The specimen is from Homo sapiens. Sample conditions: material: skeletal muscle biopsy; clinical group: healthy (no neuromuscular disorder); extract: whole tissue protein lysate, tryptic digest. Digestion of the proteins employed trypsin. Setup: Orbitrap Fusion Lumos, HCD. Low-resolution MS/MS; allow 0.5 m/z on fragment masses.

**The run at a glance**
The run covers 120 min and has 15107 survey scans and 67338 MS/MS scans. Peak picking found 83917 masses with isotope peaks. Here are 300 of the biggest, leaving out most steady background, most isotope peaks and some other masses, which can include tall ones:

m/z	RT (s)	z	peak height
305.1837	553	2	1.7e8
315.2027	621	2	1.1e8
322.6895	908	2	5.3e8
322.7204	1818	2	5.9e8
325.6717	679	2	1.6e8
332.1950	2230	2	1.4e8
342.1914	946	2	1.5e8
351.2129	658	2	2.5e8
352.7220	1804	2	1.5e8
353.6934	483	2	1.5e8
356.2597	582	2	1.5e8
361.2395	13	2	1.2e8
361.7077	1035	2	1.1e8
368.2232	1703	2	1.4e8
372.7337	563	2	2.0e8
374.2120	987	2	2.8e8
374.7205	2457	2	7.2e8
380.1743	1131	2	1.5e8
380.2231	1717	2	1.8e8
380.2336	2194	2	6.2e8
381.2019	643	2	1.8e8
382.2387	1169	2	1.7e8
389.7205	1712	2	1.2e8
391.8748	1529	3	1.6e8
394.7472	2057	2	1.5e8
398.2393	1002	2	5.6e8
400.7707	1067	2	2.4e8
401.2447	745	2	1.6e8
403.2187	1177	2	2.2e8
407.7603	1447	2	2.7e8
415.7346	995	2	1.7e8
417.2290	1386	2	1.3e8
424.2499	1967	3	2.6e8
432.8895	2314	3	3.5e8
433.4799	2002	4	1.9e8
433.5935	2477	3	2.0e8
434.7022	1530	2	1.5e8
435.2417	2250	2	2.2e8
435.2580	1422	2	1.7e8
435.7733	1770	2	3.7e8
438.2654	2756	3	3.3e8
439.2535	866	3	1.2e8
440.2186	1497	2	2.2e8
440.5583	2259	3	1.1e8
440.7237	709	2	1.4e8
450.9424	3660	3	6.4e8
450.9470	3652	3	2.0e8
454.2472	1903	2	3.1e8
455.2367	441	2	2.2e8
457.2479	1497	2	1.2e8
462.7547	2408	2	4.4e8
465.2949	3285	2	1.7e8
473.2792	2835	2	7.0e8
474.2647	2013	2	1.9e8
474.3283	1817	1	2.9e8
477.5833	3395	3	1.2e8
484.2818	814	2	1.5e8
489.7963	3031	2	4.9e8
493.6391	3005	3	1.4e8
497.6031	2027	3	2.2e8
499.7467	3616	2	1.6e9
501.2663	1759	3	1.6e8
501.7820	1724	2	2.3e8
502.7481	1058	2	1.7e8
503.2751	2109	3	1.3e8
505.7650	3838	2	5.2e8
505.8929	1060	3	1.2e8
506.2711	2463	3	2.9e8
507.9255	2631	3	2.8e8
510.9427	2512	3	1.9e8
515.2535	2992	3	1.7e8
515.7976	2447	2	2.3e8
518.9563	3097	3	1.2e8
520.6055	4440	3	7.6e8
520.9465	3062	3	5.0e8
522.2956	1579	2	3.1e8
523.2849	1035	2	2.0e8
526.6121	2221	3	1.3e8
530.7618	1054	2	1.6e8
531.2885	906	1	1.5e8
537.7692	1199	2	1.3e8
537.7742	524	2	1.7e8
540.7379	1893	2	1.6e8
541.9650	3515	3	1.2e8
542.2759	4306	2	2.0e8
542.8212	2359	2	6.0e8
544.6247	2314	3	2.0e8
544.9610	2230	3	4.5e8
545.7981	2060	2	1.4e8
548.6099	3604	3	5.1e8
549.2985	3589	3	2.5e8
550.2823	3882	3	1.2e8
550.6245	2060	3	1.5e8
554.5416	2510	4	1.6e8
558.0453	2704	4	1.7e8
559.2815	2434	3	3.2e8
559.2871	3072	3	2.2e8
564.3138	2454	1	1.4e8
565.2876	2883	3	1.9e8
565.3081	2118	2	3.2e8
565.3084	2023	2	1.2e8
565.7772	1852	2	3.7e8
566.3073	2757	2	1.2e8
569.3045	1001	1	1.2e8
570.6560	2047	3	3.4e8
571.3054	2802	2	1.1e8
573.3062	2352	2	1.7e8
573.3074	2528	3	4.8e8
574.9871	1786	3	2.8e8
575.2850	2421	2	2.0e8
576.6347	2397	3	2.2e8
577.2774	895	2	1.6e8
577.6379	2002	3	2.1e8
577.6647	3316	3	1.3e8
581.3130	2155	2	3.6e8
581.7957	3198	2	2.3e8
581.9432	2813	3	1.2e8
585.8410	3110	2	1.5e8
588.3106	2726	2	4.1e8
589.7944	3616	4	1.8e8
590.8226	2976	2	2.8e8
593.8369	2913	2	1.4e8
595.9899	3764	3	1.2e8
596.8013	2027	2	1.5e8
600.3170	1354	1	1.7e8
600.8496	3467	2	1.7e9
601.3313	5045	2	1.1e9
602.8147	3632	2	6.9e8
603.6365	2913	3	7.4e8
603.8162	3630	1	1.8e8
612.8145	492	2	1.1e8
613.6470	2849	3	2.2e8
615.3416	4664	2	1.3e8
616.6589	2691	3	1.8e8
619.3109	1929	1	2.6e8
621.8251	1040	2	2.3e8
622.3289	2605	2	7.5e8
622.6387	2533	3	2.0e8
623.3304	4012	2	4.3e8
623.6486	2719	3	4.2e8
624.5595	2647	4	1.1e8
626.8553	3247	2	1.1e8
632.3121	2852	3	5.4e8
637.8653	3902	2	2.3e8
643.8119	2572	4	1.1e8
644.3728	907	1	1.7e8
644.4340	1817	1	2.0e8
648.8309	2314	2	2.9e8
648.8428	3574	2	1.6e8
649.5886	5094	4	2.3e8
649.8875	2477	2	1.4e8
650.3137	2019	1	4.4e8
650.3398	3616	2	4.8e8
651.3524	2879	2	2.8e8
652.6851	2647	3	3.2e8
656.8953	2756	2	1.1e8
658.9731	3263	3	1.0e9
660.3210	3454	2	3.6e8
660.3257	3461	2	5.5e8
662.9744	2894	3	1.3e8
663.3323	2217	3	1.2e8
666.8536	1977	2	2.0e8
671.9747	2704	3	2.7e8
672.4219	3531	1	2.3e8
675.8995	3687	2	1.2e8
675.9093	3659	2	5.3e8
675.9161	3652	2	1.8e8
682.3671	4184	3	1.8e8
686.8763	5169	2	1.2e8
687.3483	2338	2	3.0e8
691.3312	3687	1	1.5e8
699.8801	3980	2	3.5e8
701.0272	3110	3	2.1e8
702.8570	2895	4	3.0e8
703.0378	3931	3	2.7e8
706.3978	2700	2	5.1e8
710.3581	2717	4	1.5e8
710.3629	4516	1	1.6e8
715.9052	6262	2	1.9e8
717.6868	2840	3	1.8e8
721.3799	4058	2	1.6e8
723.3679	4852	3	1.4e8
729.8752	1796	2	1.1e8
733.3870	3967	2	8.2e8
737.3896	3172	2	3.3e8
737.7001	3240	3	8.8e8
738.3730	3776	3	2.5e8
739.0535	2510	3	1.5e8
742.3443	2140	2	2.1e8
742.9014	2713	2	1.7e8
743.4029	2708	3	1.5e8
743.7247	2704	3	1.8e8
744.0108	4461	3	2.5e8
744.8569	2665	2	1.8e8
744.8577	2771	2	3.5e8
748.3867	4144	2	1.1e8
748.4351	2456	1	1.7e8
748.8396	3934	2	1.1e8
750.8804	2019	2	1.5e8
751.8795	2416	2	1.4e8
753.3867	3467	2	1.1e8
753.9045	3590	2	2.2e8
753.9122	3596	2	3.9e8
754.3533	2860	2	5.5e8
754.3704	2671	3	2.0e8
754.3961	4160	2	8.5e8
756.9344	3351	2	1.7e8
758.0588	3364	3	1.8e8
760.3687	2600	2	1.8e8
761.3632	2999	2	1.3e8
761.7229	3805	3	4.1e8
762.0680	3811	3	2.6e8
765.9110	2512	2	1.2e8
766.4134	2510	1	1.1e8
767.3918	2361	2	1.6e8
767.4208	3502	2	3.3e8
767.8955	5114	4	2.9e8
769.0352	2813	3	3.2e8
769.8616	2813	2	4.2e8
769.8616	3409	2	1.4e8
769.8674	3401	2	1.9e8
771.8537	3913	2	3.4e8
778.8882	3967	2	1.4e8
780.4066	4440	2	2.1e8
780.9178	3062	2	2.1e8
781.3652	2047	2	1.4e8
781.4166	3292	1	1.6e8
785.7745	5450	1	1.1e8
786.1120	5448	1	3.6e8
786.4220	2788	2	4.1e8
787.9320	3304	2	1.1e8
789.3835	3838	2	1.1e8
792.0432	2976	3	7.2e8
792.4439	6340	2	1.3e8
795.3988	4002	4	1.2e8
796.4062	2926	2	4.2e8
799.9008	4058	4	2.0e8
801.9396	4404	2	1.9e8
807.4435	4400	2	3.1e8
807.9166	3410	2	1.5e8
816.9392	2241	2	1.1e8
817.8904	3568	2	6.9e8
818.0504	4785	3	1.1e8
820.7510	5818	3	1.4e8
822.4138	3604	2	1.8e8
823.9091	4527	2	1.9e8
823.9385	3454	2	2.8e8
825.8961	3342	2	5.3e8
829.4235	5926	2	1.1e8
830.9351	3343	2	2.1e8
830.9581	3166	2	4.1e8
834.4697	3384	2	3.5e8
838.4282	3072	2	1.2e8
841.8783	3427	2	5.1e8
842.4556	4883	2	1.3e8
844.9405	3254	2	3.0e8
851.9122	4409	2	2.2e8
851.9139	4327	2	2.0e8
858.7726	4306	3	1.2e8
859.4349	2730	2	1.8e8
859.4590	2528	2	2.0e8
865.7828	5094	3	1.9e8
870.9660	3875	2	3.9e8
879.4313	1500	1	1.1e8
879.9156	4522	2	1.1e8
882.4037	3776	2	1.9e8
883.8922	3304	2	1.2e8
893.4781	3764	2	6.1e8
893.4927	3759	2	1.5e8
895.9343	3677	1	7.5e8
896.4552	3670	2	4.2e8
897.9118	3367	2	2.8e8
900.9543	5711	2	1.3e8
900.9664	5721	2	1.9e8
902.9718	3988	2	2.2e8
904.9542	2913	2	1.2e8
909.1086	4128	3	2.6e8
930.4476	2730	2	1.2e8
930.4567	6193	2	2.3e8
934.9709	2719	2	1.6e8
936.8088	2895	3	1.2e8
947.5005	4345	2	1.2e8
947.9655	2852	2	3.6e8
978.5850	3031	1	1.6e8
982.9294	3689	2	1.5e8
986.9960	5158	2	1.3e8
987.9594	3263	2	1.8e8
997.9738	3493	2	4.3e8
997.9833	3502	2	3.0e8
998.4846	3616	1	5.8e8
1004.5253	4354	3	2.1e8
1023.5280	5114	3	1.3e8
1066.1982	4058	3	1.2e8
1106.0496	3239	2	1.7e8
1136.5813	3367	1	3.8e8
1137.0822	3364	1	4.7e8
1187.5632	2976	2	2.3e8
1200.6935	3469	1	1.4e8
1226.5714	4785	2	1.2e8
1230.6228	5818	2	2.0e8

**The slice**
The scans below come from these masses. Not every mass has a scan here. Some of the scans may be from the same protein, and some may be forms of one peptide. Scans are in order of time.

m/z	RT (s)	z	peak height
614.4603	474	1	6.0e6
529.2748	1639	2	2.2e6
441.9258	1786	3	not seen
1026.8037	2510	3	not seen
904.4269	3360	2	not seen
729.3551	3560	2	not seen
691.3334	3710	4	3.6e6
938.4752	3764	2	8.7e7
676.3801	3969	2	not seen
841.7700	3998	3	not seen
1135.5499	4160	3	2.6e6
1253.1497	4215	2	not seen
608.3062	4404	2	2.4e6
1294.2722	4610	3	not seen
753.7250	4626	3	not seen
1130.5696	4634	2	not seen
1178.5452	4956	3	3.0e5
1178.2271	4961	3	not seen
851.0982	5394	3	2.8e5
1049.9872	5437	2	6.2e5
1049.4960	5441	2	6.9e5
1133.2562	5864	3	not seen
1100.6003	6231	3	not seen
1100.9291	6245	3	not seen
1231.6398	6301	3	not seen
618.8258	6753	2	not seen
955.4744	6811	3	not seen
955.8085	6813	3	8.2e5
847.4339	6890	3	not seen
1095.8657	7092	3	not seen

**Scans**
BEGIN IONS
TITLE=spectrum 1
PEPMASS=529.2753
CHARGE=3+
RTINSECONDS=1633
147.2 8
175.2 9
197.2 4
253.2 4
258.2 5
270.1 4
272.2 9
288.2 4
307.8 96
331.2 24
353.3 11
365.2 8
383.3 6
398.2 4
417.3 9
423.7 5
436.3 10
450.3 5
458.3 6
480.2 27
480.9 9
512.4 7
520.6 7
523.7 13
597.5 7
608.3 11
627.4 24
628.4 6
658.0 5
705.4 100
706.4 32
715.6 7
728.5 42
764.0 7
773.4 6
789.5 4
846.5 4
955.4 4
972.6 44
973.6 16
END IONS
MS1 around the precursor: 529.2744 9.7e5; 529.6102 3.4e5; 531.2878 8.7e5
Candidates: {"RLIEDTEDWRPR": "99%"}
Protein: PDZ and LIM domain protein 5 (PDLIM5, Q96HC4)
Peaks accounted for:
175.2	y1
272.2	y2
307.8	y4^2
480.2	y7^2
715.6	y11^2
270.1	b2
383.3	b3
512.4	b4
627.4	b5
728.5	b6
972.6	b8
658.0	b10^2
597.5	y4-NH3
253.2	b2-NH3
955.4	b8-NH3
523.7	precursor-H2O^3
628.4	b5+i
973.6	b8+i

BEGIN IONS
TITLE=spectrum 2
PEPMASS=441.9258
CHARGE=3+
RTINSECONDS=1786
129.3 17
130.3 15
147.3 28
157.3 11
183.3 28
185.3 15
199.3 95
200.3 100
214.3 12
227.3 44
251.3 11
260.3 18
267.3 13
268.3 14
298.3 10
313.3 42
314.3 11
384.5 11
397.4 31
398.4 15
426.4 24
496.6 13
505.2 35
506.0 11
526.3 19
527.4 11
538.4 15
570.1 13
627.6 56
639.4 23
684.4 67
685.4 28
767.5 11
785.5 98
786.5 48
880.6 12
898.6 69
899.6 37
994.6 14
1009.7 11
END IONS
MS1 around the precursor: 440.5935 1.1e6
Candidates: {"ILAQITGTEHLK": "99%"}
Protein: PDZ and LIM domain protein 5 (PDLIM5, Q96HC4)
Peaks accounted for:
147.3	y1
260.3	y2
397.4	y3
526.3	y4
627.6	y5
684.4	y6
785.5	y7
898.6	y8
227.3	b2
298.3	b3
426.4	b4
129.3	y1-H2O
767.5	y7-H2O
384.5	y7-H2O^2
880.6	y8-H2O
1009.7	y9-NH3
199.3	a2
685.4	y6+i
786.5	y7+i
899.6	y8+i

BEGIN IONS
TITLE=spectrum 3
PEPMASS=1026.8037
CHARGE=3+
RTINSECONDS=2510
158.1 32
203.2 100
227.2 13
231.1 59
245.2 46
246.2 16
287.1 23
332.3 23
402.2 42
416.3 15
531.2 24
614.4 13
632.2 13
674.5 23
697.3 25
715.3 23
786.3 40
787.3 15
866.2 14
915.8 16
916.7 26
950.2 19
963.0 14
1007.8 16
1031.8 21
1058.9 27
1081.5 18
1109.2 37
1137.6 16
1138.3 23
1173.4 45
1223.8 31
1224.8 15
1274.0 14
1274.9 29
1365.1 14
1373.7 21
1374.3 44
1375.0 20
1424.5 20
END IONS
Candidates: {"TGSVGSWGAARGPSGTDTVSGQSNSGNNGNNGK": "60%", "EAMRLQAGEETASHYRMAALEQC[+57.0215]LSEP": "15%"}
Protein: Trinucleotide repeat-containing gene 6B protein (TNRC6B, Q9UPQ9), if the peptide is right
Peaks accounted for (best match):
1138.3	y24^2
402.2	b5
715.3	b16^2
916.7	b20^2
1109.2	b24^2
245.2	y5^2 or b6^2

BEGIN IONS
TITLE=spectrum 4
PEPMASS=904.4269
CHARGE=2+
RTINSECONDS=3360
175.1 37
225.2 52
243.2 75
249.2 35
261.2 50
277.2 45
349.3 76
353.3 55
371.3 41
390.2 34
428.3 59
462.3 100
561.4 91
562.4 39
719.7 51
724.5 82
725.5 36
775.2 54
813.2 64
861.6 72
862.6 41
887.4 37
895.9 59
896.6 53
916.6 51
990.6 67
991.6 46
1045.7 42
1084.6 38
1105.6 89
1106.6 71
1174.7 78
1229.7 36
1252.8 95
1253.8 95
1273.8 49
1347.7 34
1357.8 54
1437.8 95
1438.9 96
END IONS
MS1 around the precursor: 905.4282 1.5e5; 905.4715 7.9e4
Candidates: {"[+27.9949]-ITQGQFDEHYVLSSR": "90%"}
Protein: Creatine kinase S-type, mitochondrial (CKMT2, P17540)
Peaks accounted for:
175.1	y1
349.3	y3
462.3	y4
561.4	y5
724.5	y6
861.6	y7
990.6	y8
1105.6	y9
1252.8	y10
1437.8	y12
719.7	y12^2
243.2	b2
371.3	b3
428.3	b4
1084.6	b9
225.2	b2-H2O
353.3	b3-H2O
895.9	precursor-H2O^2
562.4	y5+i
725.5	y6+i
862.6	y7+i
991.6	y8+i
1106.6	y9+i
1438.9	y12+i

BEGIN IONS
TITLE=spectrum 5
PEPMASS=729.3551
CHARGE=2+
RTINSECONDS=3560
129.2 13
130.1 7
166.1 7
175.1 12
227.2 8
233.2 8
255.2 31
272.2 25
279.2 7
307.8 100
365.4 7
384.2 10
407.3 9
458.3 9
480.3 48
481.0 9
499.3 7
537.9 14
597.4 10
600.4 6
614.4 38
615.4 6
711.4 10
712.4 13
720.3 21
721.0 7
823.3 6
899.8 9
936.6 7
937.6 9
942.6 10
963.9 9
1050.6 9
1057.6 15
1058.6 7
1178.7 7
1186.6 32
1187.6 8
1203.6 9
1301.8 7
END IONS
Relative to scan 1, this peptide measures about 128.11 Da lighter. Shared peaks include scan 1's y1, y2 and y7^2. Moved by the same mass: that scan's b3 to 255.2 (b2 here), b4 to 384.2 (b3 here), b5 to 499.3 (b4 here), b6 to 600.4 (b5 here).
Candidates: {"[+27.9949]-LIEDTEDWRPR": "85%"}
Protein: PDZ and LIM domain protein 5 (PDLIM5, Q96HC4)
Peaks accounted for:
175.1	y1
272.2	y2
614.4	y4
365.4	y5^2
480.3	y7^2
537.9	y8^2
1203.6	y9
255.2	b2
384.2	b3
499.3	b4
600.4	b5
1186.6	b9
597.4	y4-NH3
712.4	y5-NH3
942.6	y7-NH3
1057.6	y8-NH3
227.2	a2
711.4	y5-H2O or b6-H2O
720.3	precursor-H2O^2
615.4	y4+i
1058.6	y8-NH3+i
1187.6	b9+i

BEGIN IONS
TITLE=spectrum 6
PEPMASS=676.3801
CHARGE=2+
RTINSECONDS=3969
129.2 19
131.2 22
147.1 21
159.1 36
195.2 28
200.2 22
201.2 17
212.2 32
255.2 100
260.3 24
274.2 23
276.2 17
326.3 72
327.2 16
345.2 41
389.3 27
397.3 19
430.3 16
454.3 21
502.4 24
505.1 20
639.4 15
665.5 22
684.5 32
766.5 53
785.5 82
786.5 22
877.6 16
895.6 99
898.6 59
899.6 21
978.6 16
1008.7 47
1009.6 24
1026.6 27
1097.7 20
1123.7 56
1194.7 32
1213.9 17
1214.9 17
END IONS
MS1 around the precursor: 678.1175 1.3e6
Compared with scan 2, this peptide measures about 27.99 Da heavier. Recurring here: that scan's y1, y2, y3, y6, y7 and y8. Moved by the same mass: scan 2's b2 to 255.2, b3 to 326.3, b4 to 454.3.
Candidates: {"[+27.9949]-ILAQITGTEHLK": "85%"}
Protein: PDZ and LIM domain protein 5 (PDLIM5, Q96HC4)
Peaks accounted for:
147.1	y1
260.3	y2
397.3	y3
684.5	y6
785.5	y7
898.6	y8
1026.6	y9
1097.7	y10
255.2	b2
326.3	b3
454.3	b4
129.2	y1-H2O
786.5	y7+i
899.6	y8+i

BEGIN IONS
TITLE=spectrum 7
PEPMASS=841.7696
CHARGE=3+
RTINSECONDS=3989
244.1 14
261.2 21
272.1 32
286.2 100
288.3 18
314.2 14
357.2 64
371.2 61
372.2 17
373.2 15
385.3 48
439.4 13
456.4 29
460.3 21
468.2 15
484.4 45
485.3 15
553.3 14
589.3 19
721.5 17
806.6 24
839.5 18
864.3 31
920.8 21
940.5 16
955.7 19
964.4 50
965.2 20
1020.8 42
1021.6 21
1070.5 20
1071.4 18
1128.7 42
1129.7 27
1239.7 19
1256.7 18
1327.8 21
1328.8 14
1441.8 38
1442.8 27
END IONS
Candidates: {"IGDVVLSIDGINAQGMTHLEAQNK": "99%"}
Protein: PDZ and LIM domain protein 5 (PDLIM5, Q96HC4)
Peaks accounted for:
261.2	y2
460.3	y4
589.3	y5
839.5	y7
940.5	y8
1128.7	y10
1256.7	y11
1327.8	y12
1441.8	y13
721.5	y13^2
806.6	y15^2
864.3	y16^2
920.8	y17^2
964.4	y18^2
1020.8	y19^2
1070.5	y20^2
286.2	b3
385.3	b4
484.4	b5
244.1	y2-NH3
371.2	y3-H2O
1239.7	y11-NH3
456.4	a5
372.2	y3-H2O+i
485.3	b5+i
1129.7	y10+i
1328.8	y12+i
1442.8	y13+i

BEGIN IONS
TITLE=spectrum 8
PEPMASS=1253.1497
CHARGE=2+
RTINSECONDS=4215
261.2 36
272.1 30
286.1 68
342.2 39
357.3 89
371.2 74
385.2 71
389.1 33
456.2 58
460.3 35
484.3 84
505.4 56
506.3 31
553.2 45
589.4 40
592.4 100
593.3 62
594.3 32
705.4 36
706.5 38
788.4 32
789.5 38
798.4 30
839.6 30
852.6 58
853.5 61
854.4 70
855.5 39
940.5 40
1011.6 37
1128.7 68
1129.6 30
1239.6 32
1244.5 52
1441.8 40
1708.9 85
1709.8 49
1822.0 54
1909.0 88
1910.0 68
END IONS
Against scan 7, this peptide measures about 18.00 Da lighter. Recurring here: that scan's b5, y2, y4, y5, y7, y8, y10 and y13. Shifted by that mass, divided by the ion's charge: that scan's y19^2 to 1011.6.
Candidates: {"IGDVVLSID[-18.0106]GINAQGMTHLEAQNK": "70%", "IGDVVLS[-18.0106]IDGINAQGMTHLEAQNK": "10%"}
Protein: PDZ and LIM domain protein 5 (PDLIM5, Q96HC4)
Peaks accounted for (best match):
261.2	y2
460.3	y4
589.4	y5
839.6	y7
940.5	y8
1128.7	y10
1441.8	y13
1708.9	y16
1822.0	y17
1909.0	y18
1011.6	y19^2
286.1	b3
385.2	b4
484.3	b5
371.2	y3-H2O
357.3	a4
1244.5	precursor-H2O^2
1129.6	y10+i
1709.8	y16+i
1910.0	y18+i

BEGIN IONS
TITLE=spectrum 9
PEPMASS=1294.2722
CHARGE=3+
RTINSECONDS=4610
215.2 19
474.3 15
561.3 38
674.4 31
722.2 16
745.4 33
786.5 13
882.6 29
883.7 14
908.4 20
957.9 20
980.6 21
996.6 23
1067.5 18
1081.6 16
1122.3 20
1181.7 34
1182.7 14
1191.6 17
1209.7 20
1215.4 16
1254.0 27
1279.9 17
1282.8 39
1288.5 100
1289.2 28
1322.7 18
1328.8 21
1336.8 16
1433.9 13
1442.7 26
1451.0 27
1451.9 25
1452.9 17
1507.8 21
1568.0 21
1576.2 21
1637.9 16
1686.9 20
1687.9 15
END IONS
Candidates: {"EIGEATEHLTQLEADLTDVQ[+0.9840]DENFNANHALSGLER": "70%", "EIGEATEHLTQLEADLTDVQDEN[+0.9840]FNANHALSGLER": "15%", "EIGEATEHLTQLEADLTDVQDENFN[+0.9840]ANHALSGLER": "5%"}
Protein: Laminin subunit beta-2 (LAMB2, P55268)
Peaks accounted for (best match):
474.3	y4
561.3	y5
674.4	y6
745.4	y7
882.6	y8
996.6	y9
1067.5	y10
1181.7	y11
1328.8	y12
1442.7	y13
722.2	y13^2
786.5	y14^2
1686.9	y15
908.4	y16^2
957.9	y17^2
1215.4	y22^2
1279.9	y23^2
1336.8	y24^2
1507.8	y27^2
1576.2	y28^2
980.6	b9
1081.6	b10
1209.7	b11
1322.7	b12
1637.9	b15
1191.6	b11-H2O
1433.9	b13-H2O
215.2	a2
1288.5	precursor-H2O^3
883.7	y8+i
1182.7	y11+i
1687.9	y15+i

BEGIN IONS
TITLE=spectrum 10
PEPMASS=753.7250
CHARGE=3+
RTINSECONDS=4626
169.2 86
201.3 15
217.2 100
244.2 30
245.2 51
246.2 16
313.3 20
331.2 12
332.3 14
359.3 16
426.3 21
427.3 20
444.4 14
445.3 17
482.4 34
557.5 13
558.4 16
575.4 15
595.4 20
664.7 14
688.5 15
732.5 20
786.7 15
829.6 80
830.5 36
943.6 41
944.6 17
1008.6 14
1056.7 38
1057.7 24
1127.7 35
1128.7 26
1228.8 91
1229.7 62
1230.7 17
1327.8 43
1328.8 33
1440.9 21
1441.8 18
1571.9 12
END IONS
Candidates: {"LMNESLMLVTALNPHIGYDK": "99%"}
Protein: Fumarate hydratase, mitochondrial (FH, P07954)
Peaks accounted for:
482.4	y4
595.4	y5
732.5	y6
829.6	y7
943.6	y8
1056.7	y9
1127.7	y10
1228.8	y11
1327.8	y12
664.7	y12^2
1440.9	y13
1571.9	y14
786.7	y14^2
245.2	b2
359.3	b3
575.4	b5
688.5	b6
244.2	y2-H2O
217.2	a2
331.2	a3
830.5	y7+i
944.6	y8+i
1057.7	y9+i
1128.7	y10+i
1229.7	y11+i
1328.8	y12+i
1441.8	y13+i

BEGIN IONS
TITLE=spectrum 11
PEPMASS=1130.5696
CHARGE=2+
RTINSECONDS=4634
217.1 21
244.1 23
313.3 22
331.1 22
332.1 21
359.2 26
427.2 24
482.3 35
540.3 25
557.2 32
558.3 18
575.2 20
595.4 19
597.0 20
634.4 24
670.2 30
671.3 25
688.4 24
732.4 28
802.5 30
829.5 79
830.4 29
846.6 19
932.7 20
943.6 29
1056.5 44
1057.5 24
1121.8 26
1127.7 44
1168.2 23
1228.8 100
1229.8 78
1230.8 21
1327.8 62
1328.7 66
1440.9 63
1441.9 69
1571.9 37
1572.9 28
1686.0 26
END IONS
Candidates: {"LMNESLMLVTALNPHIGYDK via the M+1 peak": "30%"}
Protein: Fumarate hydratase, mitochondrial (FH, P07954), if the peptide is right
Peaks accounted for:
482.3	y4
595.4	y5
732.4	y6
829.5	y7
943.6	y8
1056.5	y9
1127.7	y10
1228.8	y11
1327.8	y12
1440.9	y13
1571.9	y14
359.2	b3
575.2	b5
688.4	b6
932.7	b8
244.1	y2-H2O
557.2	b5-H2O
802.5	b7-NH3
217.1	a2
830.4	y7+i
1057.5	y9+i
1229.8	y11+i
1441.9	y13+i
1572.9	y14+i

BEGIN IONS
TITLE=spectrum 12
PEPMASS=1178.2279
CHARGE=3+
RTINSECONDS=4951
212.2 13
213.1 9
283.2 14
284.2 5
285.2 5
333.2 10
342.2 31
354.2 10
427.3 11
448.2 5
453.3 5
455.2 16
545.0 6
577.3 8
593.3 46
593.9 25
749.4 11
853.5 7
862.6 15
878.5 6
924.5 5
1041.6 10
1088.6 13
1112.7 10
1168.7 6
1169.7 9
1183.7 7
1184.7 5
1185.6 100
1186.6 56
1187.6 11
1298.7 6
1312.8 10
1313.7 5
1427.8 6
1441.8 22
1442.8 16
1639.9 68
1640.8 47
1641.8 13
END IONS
Candidates: {"LGLGIDEDEVAAEEPNAAVPDEIPPLEGDEDASR": "90%"}
Protein: Heat shock protein HSP 90-beta (HSP90AB1, P08238)
Peaks accounted for:
333.2	y3
448.2	y4
577.3	y5
749.4	y7
878.5	y8
1088.6	y10
545.0	y10^2
1185.6	y11
593.3	y11^2
1298.7	y12
1427.8	y13
1639.9	y15
285.2	b6^2
1041.6	b10
1112.7	b11
1183.7	b12
1312.8	b13
1441.8	b14
862.6	b17^2
1168.7	y11-NH3
924.5	b9-H2O
853.5	b17-H2O^2
1184.7	b12+i
1186.6	y11+i
1313.7	b13+i
1442.8	b14+i
1640.8	y15+i

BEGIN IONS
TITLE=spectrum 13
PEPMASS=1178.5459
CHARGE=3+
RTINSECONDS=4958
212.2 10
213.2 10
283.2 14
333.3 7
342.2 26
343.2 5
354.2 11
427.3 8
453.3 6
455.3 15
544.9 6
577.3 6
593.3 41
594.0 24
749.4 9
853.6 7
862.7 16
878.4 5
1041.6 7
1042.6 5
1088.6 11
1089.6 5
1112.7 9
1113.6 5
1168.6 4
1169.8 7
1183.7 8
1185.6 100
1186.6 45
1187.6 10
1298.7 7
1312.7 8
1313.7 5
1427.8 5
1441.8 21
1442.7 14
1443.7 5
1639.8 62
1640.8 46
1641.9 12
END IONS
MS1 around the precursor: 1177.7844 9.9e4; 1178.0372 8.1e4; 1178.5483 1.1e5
Candidates: {"LGLGIDEDEVAAEEPN[+0.9840]AAVPDEIPPLEGDEDASR": "30%"}
Protein: Heat shock protein HSP 90-beta (HSP90AB1, P08238), if the peptide is right
Peaks accounted for:
333.3	y3
577.3	y5
749.4	y7
878.4	y8
1088.6	y10
544.9	y10^2
1185.6	y11
593.3	y11^2
1298.7	y12
1427.8	y13
1639.8	y15
1041.6	b10
1112.7	b11
1183.7	b12
1312.7	b13
1441.8	b14
862.7	b17^2
1168.6	y11-NH3
1042.6	b10+i
1089.6	y10+i
1113.6	b11+i
1186.6	y11+i
1313.7	b13+i
1442.7	b14+i
1640.8	y15+i

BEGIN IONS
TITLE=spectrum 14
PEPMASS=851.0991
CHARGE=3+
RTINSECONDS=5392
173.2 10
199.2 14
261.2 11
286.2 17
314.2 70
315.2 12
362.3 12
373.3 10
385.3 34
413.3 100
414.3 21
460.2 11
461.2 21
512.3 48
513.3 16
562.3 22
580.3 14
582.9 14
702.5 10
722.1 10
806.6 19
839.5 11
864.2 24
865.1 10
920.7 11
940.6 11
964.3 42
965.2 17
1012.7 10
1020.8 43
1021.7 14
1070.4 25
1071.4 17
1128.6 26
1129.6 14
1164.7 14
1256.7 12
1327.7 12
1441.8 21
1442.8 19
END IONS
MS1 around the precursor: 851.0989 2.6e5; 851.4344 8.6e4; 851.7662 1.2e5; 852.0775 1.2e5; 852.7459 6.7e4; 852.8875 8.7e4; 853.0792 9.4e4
Relative to scan 7, this peptide measures about 27.99 Da heavier. The peaks in common include that scan's y11, y12, y13, y16^2, y17^2, y18^2, y19^2 and y20^2. Moved by the same mass: that scan's b3 to 314.2, b4 to 413.3, b5 to 512.3.
Candidates: {"[+27.9949]-IGDVVLSIDGINAQGMTHLEAQNK": "90%"}
Protein: PDZ and LIM domain protein 5 (PDLIM5, Q96HC4)
Peaks accounted for:
261.2	y2
460.2	y4
702.5	y6
839.5	y7
1128.6	y10
1256.7	y11
1327.7	y12
1441.8	y13
864.2	y16^2
920.7	y17^2
964.3	y18^2
1020.8	y19^2
1070.4	y20^2
199.2	b2
314.2	b3
413.3	b4
512.3	b5
286.2	a3
385.3	a4
806.6	y15^2 or b16^2
940.6	y8 or b9
414.3	b4+i
513.3	b5+i
1129.6	y10+i
1442.8	y13+i

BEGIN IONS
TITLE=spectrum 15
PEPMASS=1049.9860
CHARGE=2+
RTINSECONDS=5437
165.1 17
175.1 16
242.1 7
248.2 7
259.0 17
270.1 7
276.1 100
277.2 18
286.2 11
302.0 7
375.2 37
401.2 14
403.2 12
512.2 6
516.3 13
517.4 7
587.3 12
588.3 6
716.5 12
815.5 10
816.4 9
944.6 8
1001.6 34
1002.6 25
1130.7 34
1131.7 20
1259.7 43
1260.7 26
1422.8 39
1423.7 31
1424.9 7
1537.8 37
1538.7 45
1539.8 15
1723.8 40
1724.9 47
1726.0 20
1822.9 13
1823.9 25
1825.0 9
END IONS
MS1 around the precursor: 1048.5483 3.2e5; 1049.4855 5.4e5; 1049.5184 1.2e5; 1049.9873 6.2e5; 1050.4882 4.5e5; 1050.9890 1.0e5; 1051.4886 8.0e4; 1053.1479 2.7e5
Candidates: {"FQVWDYEEGEVEALLDR via the M+1 peak": "70%", "FQ[+0.9840]VWDYEEGEVEALLDR": "10%"}
Protein: 5-hydroxymethyl-dUMP N-hydrolase (DNPH1, O43598), if the peptide is right
Peaks accounted for (best match):
175.1	y1
403.2	y3
516.3	y4
587.3	y5
716.5	y6
815.5	y7
944.6	y8
1001.6	y9
1130.7	y10
1259.7	y11
1422.8	y12
1537.8	y13
1723.8	y14
1822.9	y15
276.1	b2
375.2	b3
259.0	b2-NH3
248.2	a2
588.3	y5+i
1002.6	y9+i
1131.7	y10+i
1260.7	y11+i
1423.7	y12+i
1724.9	y14+i

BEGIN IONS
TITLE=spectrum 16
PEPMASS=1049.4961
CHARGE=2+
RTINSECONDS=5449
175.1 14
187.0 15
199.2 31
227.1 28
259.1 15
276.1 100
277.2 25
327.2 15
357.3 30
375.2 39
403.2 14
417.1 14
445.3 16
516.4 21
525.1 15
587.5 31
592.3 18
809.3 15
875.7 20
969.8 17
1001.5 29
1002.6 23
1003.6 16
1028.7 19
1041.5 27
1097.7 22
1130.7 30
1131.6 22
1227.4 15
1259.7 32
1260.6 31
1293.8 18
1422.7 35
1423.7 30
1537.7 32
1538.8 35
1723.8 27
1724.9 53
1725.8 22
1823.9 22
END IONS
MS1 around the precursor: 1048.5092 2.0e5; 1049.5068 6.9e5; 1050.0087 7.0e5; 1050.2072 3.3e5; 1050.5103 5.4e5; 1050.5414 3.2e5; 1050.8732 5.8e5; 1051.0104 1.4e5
Candidates: {"FQVWDYEEGEVEALLDR": "99%"}
Protein: 5-hydroxymethyl-dUMP N-hydrolase (DNPH1, O43598)
Peaks accounted for:
175.1	y1
403.2	y3
516.4	y4
587.5	y5
1001.5	y9
1130.7	y10
1259.7	y11
1422.7	y12
1537.7	y13
1723.8	y14
276.1	b2
375.2	b3
259.1	b2-NH3
357.3	b3-H2O
1002.6	y9+i
1131.6	y10+i
1260.6	y11+i
1423.7	y12+i
1538.8	y13+i

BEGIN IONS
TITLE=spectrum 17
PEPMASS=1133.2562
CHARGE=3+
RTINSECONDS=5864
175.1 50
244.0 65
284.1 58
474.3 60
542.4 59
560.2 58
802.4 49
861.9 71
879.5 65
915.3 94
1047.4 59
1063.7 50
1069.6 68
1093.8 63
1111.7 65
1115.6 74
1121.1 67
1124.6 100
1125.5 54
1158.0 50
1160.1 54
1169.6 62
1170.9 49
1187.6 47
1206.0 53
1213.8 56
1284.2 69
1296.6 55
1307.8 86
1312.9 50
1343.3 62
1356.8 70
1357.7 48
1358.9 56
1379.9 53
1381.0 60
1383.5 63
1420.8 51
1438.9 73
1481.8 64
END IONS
Candidates: no confident match

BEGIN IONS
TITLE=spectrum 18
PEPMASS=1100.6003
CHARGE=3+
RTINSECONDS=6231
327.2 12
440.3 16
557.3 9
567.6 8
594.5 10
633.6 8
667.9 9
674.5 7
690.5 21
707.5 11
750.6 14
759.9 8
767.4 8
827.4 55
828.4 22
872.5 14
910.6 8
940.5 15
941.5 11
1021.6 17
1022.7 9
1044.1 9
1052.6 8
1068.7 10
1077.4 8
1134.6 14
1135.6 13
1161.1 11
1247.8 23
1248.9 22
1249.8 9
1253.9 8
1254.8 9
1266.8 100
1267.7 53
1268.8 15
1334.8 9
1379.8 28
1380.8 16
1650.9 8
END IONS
Candidates: {"HLTEILGEQLLSTTLDGVLPTQLPSPEELR": "90%"}
Protein: 1-phosphatidylinositol 4,5-bisphosphate phosphodiesterase delta-4 (PLCD4, Q9BRC7)
Peaks accounted for:
827.4	y7
940.5	y8
1068.7	y9
1266.8	y11
1379.8	y12
1650.9	y15
594.5	b5
707.5	b6
1021.6	b9
1134.6	b10
1247.8	b11
1334.8	b12
667.9	b12^2
690.5	y12^2 or b6-NH3
828.4	y7+i
941.5	y8+i
1022.7	b9+i
1248.9	b11+i
1267.7	y11+i
1380.8	y12+i

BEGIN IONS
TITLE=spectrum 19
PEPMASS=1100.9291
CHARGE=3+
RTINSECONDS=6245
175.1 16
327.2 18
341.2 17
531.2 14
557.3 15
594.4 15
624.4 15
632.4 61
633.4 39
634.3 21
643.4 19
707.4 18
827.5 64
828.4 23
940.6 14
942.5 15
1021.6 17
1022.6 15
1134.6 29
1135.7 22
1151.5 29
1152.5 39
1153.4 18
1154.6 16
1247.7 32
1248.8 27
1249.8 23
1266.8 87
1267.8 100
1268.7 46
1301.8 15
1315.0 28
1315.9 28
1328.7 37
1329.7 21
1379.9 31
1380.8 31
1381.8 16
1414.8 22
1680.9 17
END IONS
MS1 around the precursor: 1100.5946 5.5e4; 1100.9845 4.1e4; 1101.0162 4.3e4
Candidates: {"HLTEILGEQLLSTTLDGVLPTQLPSPEELR via the M+1 peak": "80%", "HLTEILGEQLLSTTLDGVLPTQ[+0.9840]LPSPEELR": "5%"}
Protein: 1-phosphatidylinositol 4,5-bisphosphate phosphodiesterase delta-4 (PLCD4, Q9BRC7)
Peaks accounted for (best match):
175.1	y1
643.4	y5
827.5	y7
940.6	y8
1266.8	y11
1379.9	y12
594.4	b5
707.4	b6
1021.6	b9
1134.6	b10
1247.7	b11
624.4	b11^2
828.4	y7+i
1135.7	b10+i
1248.8	b11+i
1380.8	y12+i

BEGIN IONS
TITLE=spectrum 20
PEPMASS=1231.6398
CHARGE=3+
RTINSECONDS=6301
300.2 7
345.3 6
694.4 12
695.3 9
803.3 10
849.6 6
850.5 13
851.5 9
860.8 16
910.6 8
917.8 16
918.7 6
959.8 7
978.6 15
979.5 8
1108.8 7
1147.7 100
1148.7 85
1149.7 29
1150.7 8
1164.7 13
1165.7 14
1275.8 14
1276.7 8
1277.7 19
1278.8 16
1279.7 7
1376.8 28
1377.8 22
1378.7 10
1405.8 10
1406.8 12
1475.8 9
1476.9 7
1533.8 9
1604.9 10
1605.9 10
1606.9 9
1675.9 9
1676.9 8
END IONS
Candidates: {"LIHEQDLEWLQQADVVVAEVTQPSLGVGYELGR via the M+1 peak": "80%"}
Protein: 5-hydroxymethyl-dUMP N-hydrolase (DNPH1, O43598), if the peptide is right
Peaks accounted for:
345.3	y3
694.4	y6
850.5	y8
1147.7	y11
1275.8	y12
1376.8	y13
1475.8	y14
1675.9	y16
849.6	b7
978.6	b8
1164.7	b9
1277.7	b10
1405.8	b11
1533.8	b12
860.8	b14^2
959.8	b16^2
803.3	b13^2 or y15^2
1604.9	y15 or b13
851.5	y8+i
979.5	b8+i
1148.7	y11+i
1276.7	y12+i
1278.8	b10+i
1476.9	y14+i
1676.9	y16+i

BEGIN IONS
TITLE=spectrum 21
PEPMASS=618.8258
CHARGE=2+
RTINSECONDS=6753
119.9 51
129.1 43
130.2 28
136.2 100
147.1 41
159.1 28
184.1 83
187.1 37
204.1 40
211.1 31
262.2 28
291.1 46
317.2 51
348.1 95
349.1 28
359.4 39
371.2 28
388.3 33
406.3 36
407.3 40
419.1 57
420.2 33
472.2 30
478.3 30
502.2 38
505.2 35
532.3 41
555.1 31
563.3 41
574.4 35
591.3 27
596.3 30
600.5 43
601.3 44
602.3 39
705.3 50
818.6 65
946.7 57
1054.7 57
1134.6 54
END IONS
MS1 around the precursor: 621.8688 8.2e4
Candidates: {"[+27.9949]-VYGALMWALGK": "90%"}
Protein: EH domain-containing protein 2 (EHD2, Q9NZN4)
Peaks accounted for:
147.1	y1
204.1	y2
317.2	y3
388.3	y4
574.4	y5
705.3	y6
818.6	y7
946.7	y9
291.1	b2
348.1	b3
419.1	b4
532.3	b5
129.1	y1-H2O
371.2	y4-NH3
136.2	Y immonium
159.1	W immonium

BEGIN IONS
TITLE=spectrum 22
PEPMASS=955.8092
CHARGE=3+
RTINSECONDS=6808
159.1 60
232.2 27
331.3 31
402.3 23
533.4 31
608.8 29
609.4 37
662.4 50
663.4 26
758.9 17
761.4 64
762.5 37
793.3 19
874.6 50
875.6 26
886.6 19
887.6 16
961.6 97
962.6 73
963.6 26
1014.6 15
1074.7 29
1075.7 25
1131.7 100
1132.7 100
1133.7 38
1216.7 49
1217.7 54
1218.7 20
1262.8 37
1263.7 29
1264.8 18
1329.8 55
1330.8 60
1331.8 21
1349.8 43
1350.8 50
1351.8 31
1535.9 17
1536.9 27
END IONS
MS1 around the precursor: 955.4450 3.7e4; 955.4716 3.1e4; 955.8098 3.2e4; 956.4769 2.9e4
Candidates: {"LQGTHYSVQSDIWSMGLSLVEMAVGR via the M+1 peak": "90%"}
Protein: Dual specificity mitogen-activated protein kinase kinase 1 (MAP2K1, Q02750)
Peaks accounted for:
232.2	y2
331.3	y3
402.3	y4
533.4	y5
662.4	y6
761.4	y7
874.6	y8
961.6	y9
1074.7	y10
1131.7	y11
1262.8	y12
1349.8	y13
1535.9	y14
886.6	b8
1014.6	b9
1216.7	b11
608.8	b11^2
1329.8	b12
793.3	b14-H2O^2 or b14-NH3^2
159.1	W immonium
663.4	y6+i
762.5	y7+i
875.6	y8+i
962.6	y9+i
1075.7	y10+i
1263.7	y12+i

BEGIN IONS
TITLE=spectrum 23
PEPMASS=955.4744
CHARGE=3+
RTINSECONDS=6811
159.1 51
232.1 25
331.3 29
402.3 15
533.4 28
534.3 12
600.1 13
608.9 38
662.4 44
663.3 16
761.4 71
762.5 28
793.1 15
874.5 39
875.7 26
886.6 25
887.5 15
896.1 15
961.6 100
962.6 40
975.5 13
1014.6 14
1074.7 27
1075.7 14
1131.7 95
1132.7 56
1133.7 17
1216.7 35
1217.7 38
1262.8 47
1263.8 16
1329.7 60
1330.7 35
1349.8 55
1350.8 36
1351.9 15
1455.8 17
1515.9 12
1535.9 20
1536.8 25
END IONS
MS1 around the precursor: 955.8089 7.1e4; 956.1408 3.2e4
Candidates: {"LQGTHYSVQSDIWSMGLSLVEMAVGR": "99%"}
Protein: Dual specificity mitogen-activated protein kinase kinase 1 (MAP2K1, Q02750)
Peaks accounted for:
232.1	y2
331.3	y3
402.3	y4
533.4	y5
662.4	y6
761.4	y7
874.5	y8
961.6	y9
1074.7	y10
1131.7	y11
1262.8	y12
1349.8	y13
1535.9	y14
886.6	b8
1014.6	b9
1216.7	b11
608.9	b11^2
1329.7	b12
1515.9	b13
896.1	b16^2
793.1	b14-H2O^2
159.1	W immonium
534.3	y5+i
663.3	y6+i
762.5	y7+i
875.7	y8+i
887.5	b8+i
962.6	y9+i
1075.7	y10+i
1132.7	y11+i
1263.8	y12+i
1330.7	b12+i
1350.8	y13+i

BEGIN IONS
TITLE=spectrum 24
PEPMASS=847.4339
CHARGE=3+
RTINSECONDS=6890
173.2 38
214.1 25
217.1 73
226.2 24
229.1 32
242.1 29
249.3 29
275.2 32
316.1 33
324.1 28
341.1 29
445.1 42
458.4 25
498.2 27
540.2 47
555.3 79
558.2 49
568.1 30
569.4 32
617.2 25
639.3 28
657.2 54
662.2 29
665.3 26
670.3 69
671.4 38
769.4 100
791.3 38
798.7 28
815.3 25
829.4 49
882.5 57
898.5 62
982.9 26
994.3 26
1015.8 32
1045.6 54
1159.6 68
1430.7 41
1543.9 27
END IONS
Candidates: {"SEVELVQIVIDGVNYLVDC[+47.9847]EKK": "85%"}
Protein: Creatine kinase S-type, mitochondrial (CKMT2, P17540)
Peaks accounted for:
275.2	y2
555.3	y4
670.3	y5
769.4	y6
882.5	y7
1045.6	y8
1159.6	y9
1430.7	y12
1543.9	y13
217.1	b2
316.1	b3
445.1	b4
558.2	b5
898.5	b8
639.3	b6-H2O
671.4	y5+i

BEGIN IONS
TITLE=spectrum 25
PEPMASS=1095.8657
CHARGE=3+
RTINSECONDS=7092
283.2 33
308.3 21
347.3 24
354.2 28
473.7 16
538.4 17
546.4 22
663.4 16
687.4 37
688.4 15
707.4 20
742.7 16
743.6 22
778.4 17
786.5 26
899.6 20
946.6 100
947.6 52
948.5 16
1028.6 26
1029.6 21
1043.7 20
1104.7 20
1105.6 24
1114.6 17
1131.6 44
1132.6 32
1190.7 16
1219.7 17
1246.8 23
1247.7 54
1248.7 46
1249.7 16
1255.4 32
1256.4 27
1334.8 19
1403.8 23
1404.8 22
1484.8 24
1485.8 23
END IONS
Candidates: {"AFMEALQAGADISMIGQFGVGFYSAYLVAEK via the M+1 peak": "20%", "AFMEALQAGADISMIGQ[+0.9840]FGVGFYSAYLVAEK": "20%", "AFMEALQ[+0.9840]AGADISMIGQFGVGFYSAYLVAEK": "10%"}
Protein: Heat shock protein HSP 90-beta (HSP90AB1, P08238) (or a close relative), if the peptide is right
Peaks accounted for (best match):
347.3	y3
1043.7	y9
1190.7	y10
1247.7	y11
1403.8	y13
663.4	b6
1105.6	b11
1246.8	b24^2
1248.7	y11+i
1404.8	y13+i

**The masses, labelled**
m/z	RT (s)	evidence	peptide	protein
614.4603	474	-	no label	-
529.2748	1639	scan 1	RLIEDTEDWRPR	PDLIM5
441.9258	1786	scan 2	ILAQITGTEHLK	PDLIM5
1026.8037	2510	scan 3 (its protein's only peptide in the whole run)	TGSVGSWGAARGPSGTDTVSGQSNSGNNGNNGK (uncertain)	TNRC6B, if the peptide is right (rests on one peptide)
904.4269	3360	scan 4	[+27.9949]-ITQGQFDEHYVLSSR	CKMT2
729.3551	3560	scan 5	[+27.9949]-LIEDTEDWRPR	PDLIM5
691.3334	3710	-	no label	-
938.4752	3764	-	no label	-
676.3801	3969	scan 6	[+27.9949]-ILAQITGTEHLK	PDLIM5
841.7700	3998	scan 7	IGDVVLSIDGINAQGMTHLEAQNK	PDLIM5
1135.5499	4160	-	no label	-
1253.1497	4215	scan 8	IGDVVLSID[-18.0106]GINAQGMTHLEAQNK (site uncertain)	PDLIM5
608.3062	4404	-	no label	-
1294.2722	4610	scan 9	EIGEATEHLTQLEADLTDVQ[+0.9840]DENFNANHALSGLER (site uncertain)	LAMB2
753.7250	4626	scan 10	LMNESLMLVTALNPHIGYDK	FH
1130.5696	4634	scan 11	LMNESLMLVTALNPHIGYDK via the M+1 peak (only a guess)	FH, if the peptide is right
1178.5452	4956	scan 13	LGLGIDEDEVAAEEPN[+0.9840]AAVPDEIPPLEGDEDASR (only a guess)	HSP90AB1, if the peptide is right
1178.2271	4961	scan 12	LGLGIDEDEVAAEEPNAAVPDEIPPLEGDEDASR	HSP90AB1
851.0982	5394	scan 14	[+27.9949]-IGDVVLSIDGINAQGMTHLEAQNK	PDLIM5
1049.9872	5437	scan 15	FQVWDYEEGEVEALLDR via the M+1 peak (uncertain)	DNPH1, if the peptide is right
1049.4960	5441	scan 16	FQVWDYEEGEVEALLDR	DNPH1
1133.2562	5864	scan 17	no label	-
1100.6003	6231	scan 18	HLTEILGEQLLSTTLDGVLPTQLPSPEELR	PLCD4
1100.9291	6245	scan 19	HLTEILGEQLLSTTLDGVLPTQLPSPEELR via the M+1 peak (modification uncertain)	PLCD4
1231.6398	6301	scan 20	LIHEQDLEWLQQADVVVAEVTQPSLGVGYELGR via the M+1 peak (uncertain)	DNPH1, if the peptide is right
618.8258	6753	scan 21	[+27.9949]-VYGALMWALGK	EHD2
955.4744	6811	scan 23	LQGTHYSVQSDIWSMGLSLVEMAVGR	MAP2K1
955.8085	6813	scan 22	LQGTHYSVQSDIWSMGLSLVEMAVGR via the M+1 peak	MAP2K1
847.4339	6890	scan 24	SEVELVQIVIDGVNYLVDC[+47.9847]EKK	CKMT2
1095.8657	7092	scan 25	AFMEALQAGADISMIGQFGVGFYSAYLVAEK via the M+1 peak (only a guess)	HSP90AB1 (or a close relative), if the peptide is right

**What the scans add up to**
- Scans 1, 2, 5, 6, 7, 8 and 14: 4 peptides of PDZ and LIM domain protein 5 (PDLIM5, Q96HC4). These scans cover residues 46-69, 263-274 and 285-296 of its 596 residues.
- Scans 4 and 24: 2 peptides of Creatine kinase S-type, mitochondrial (CKMT2, P17540). These scans cover residues 150-164 and 379-400 of its 419 residues.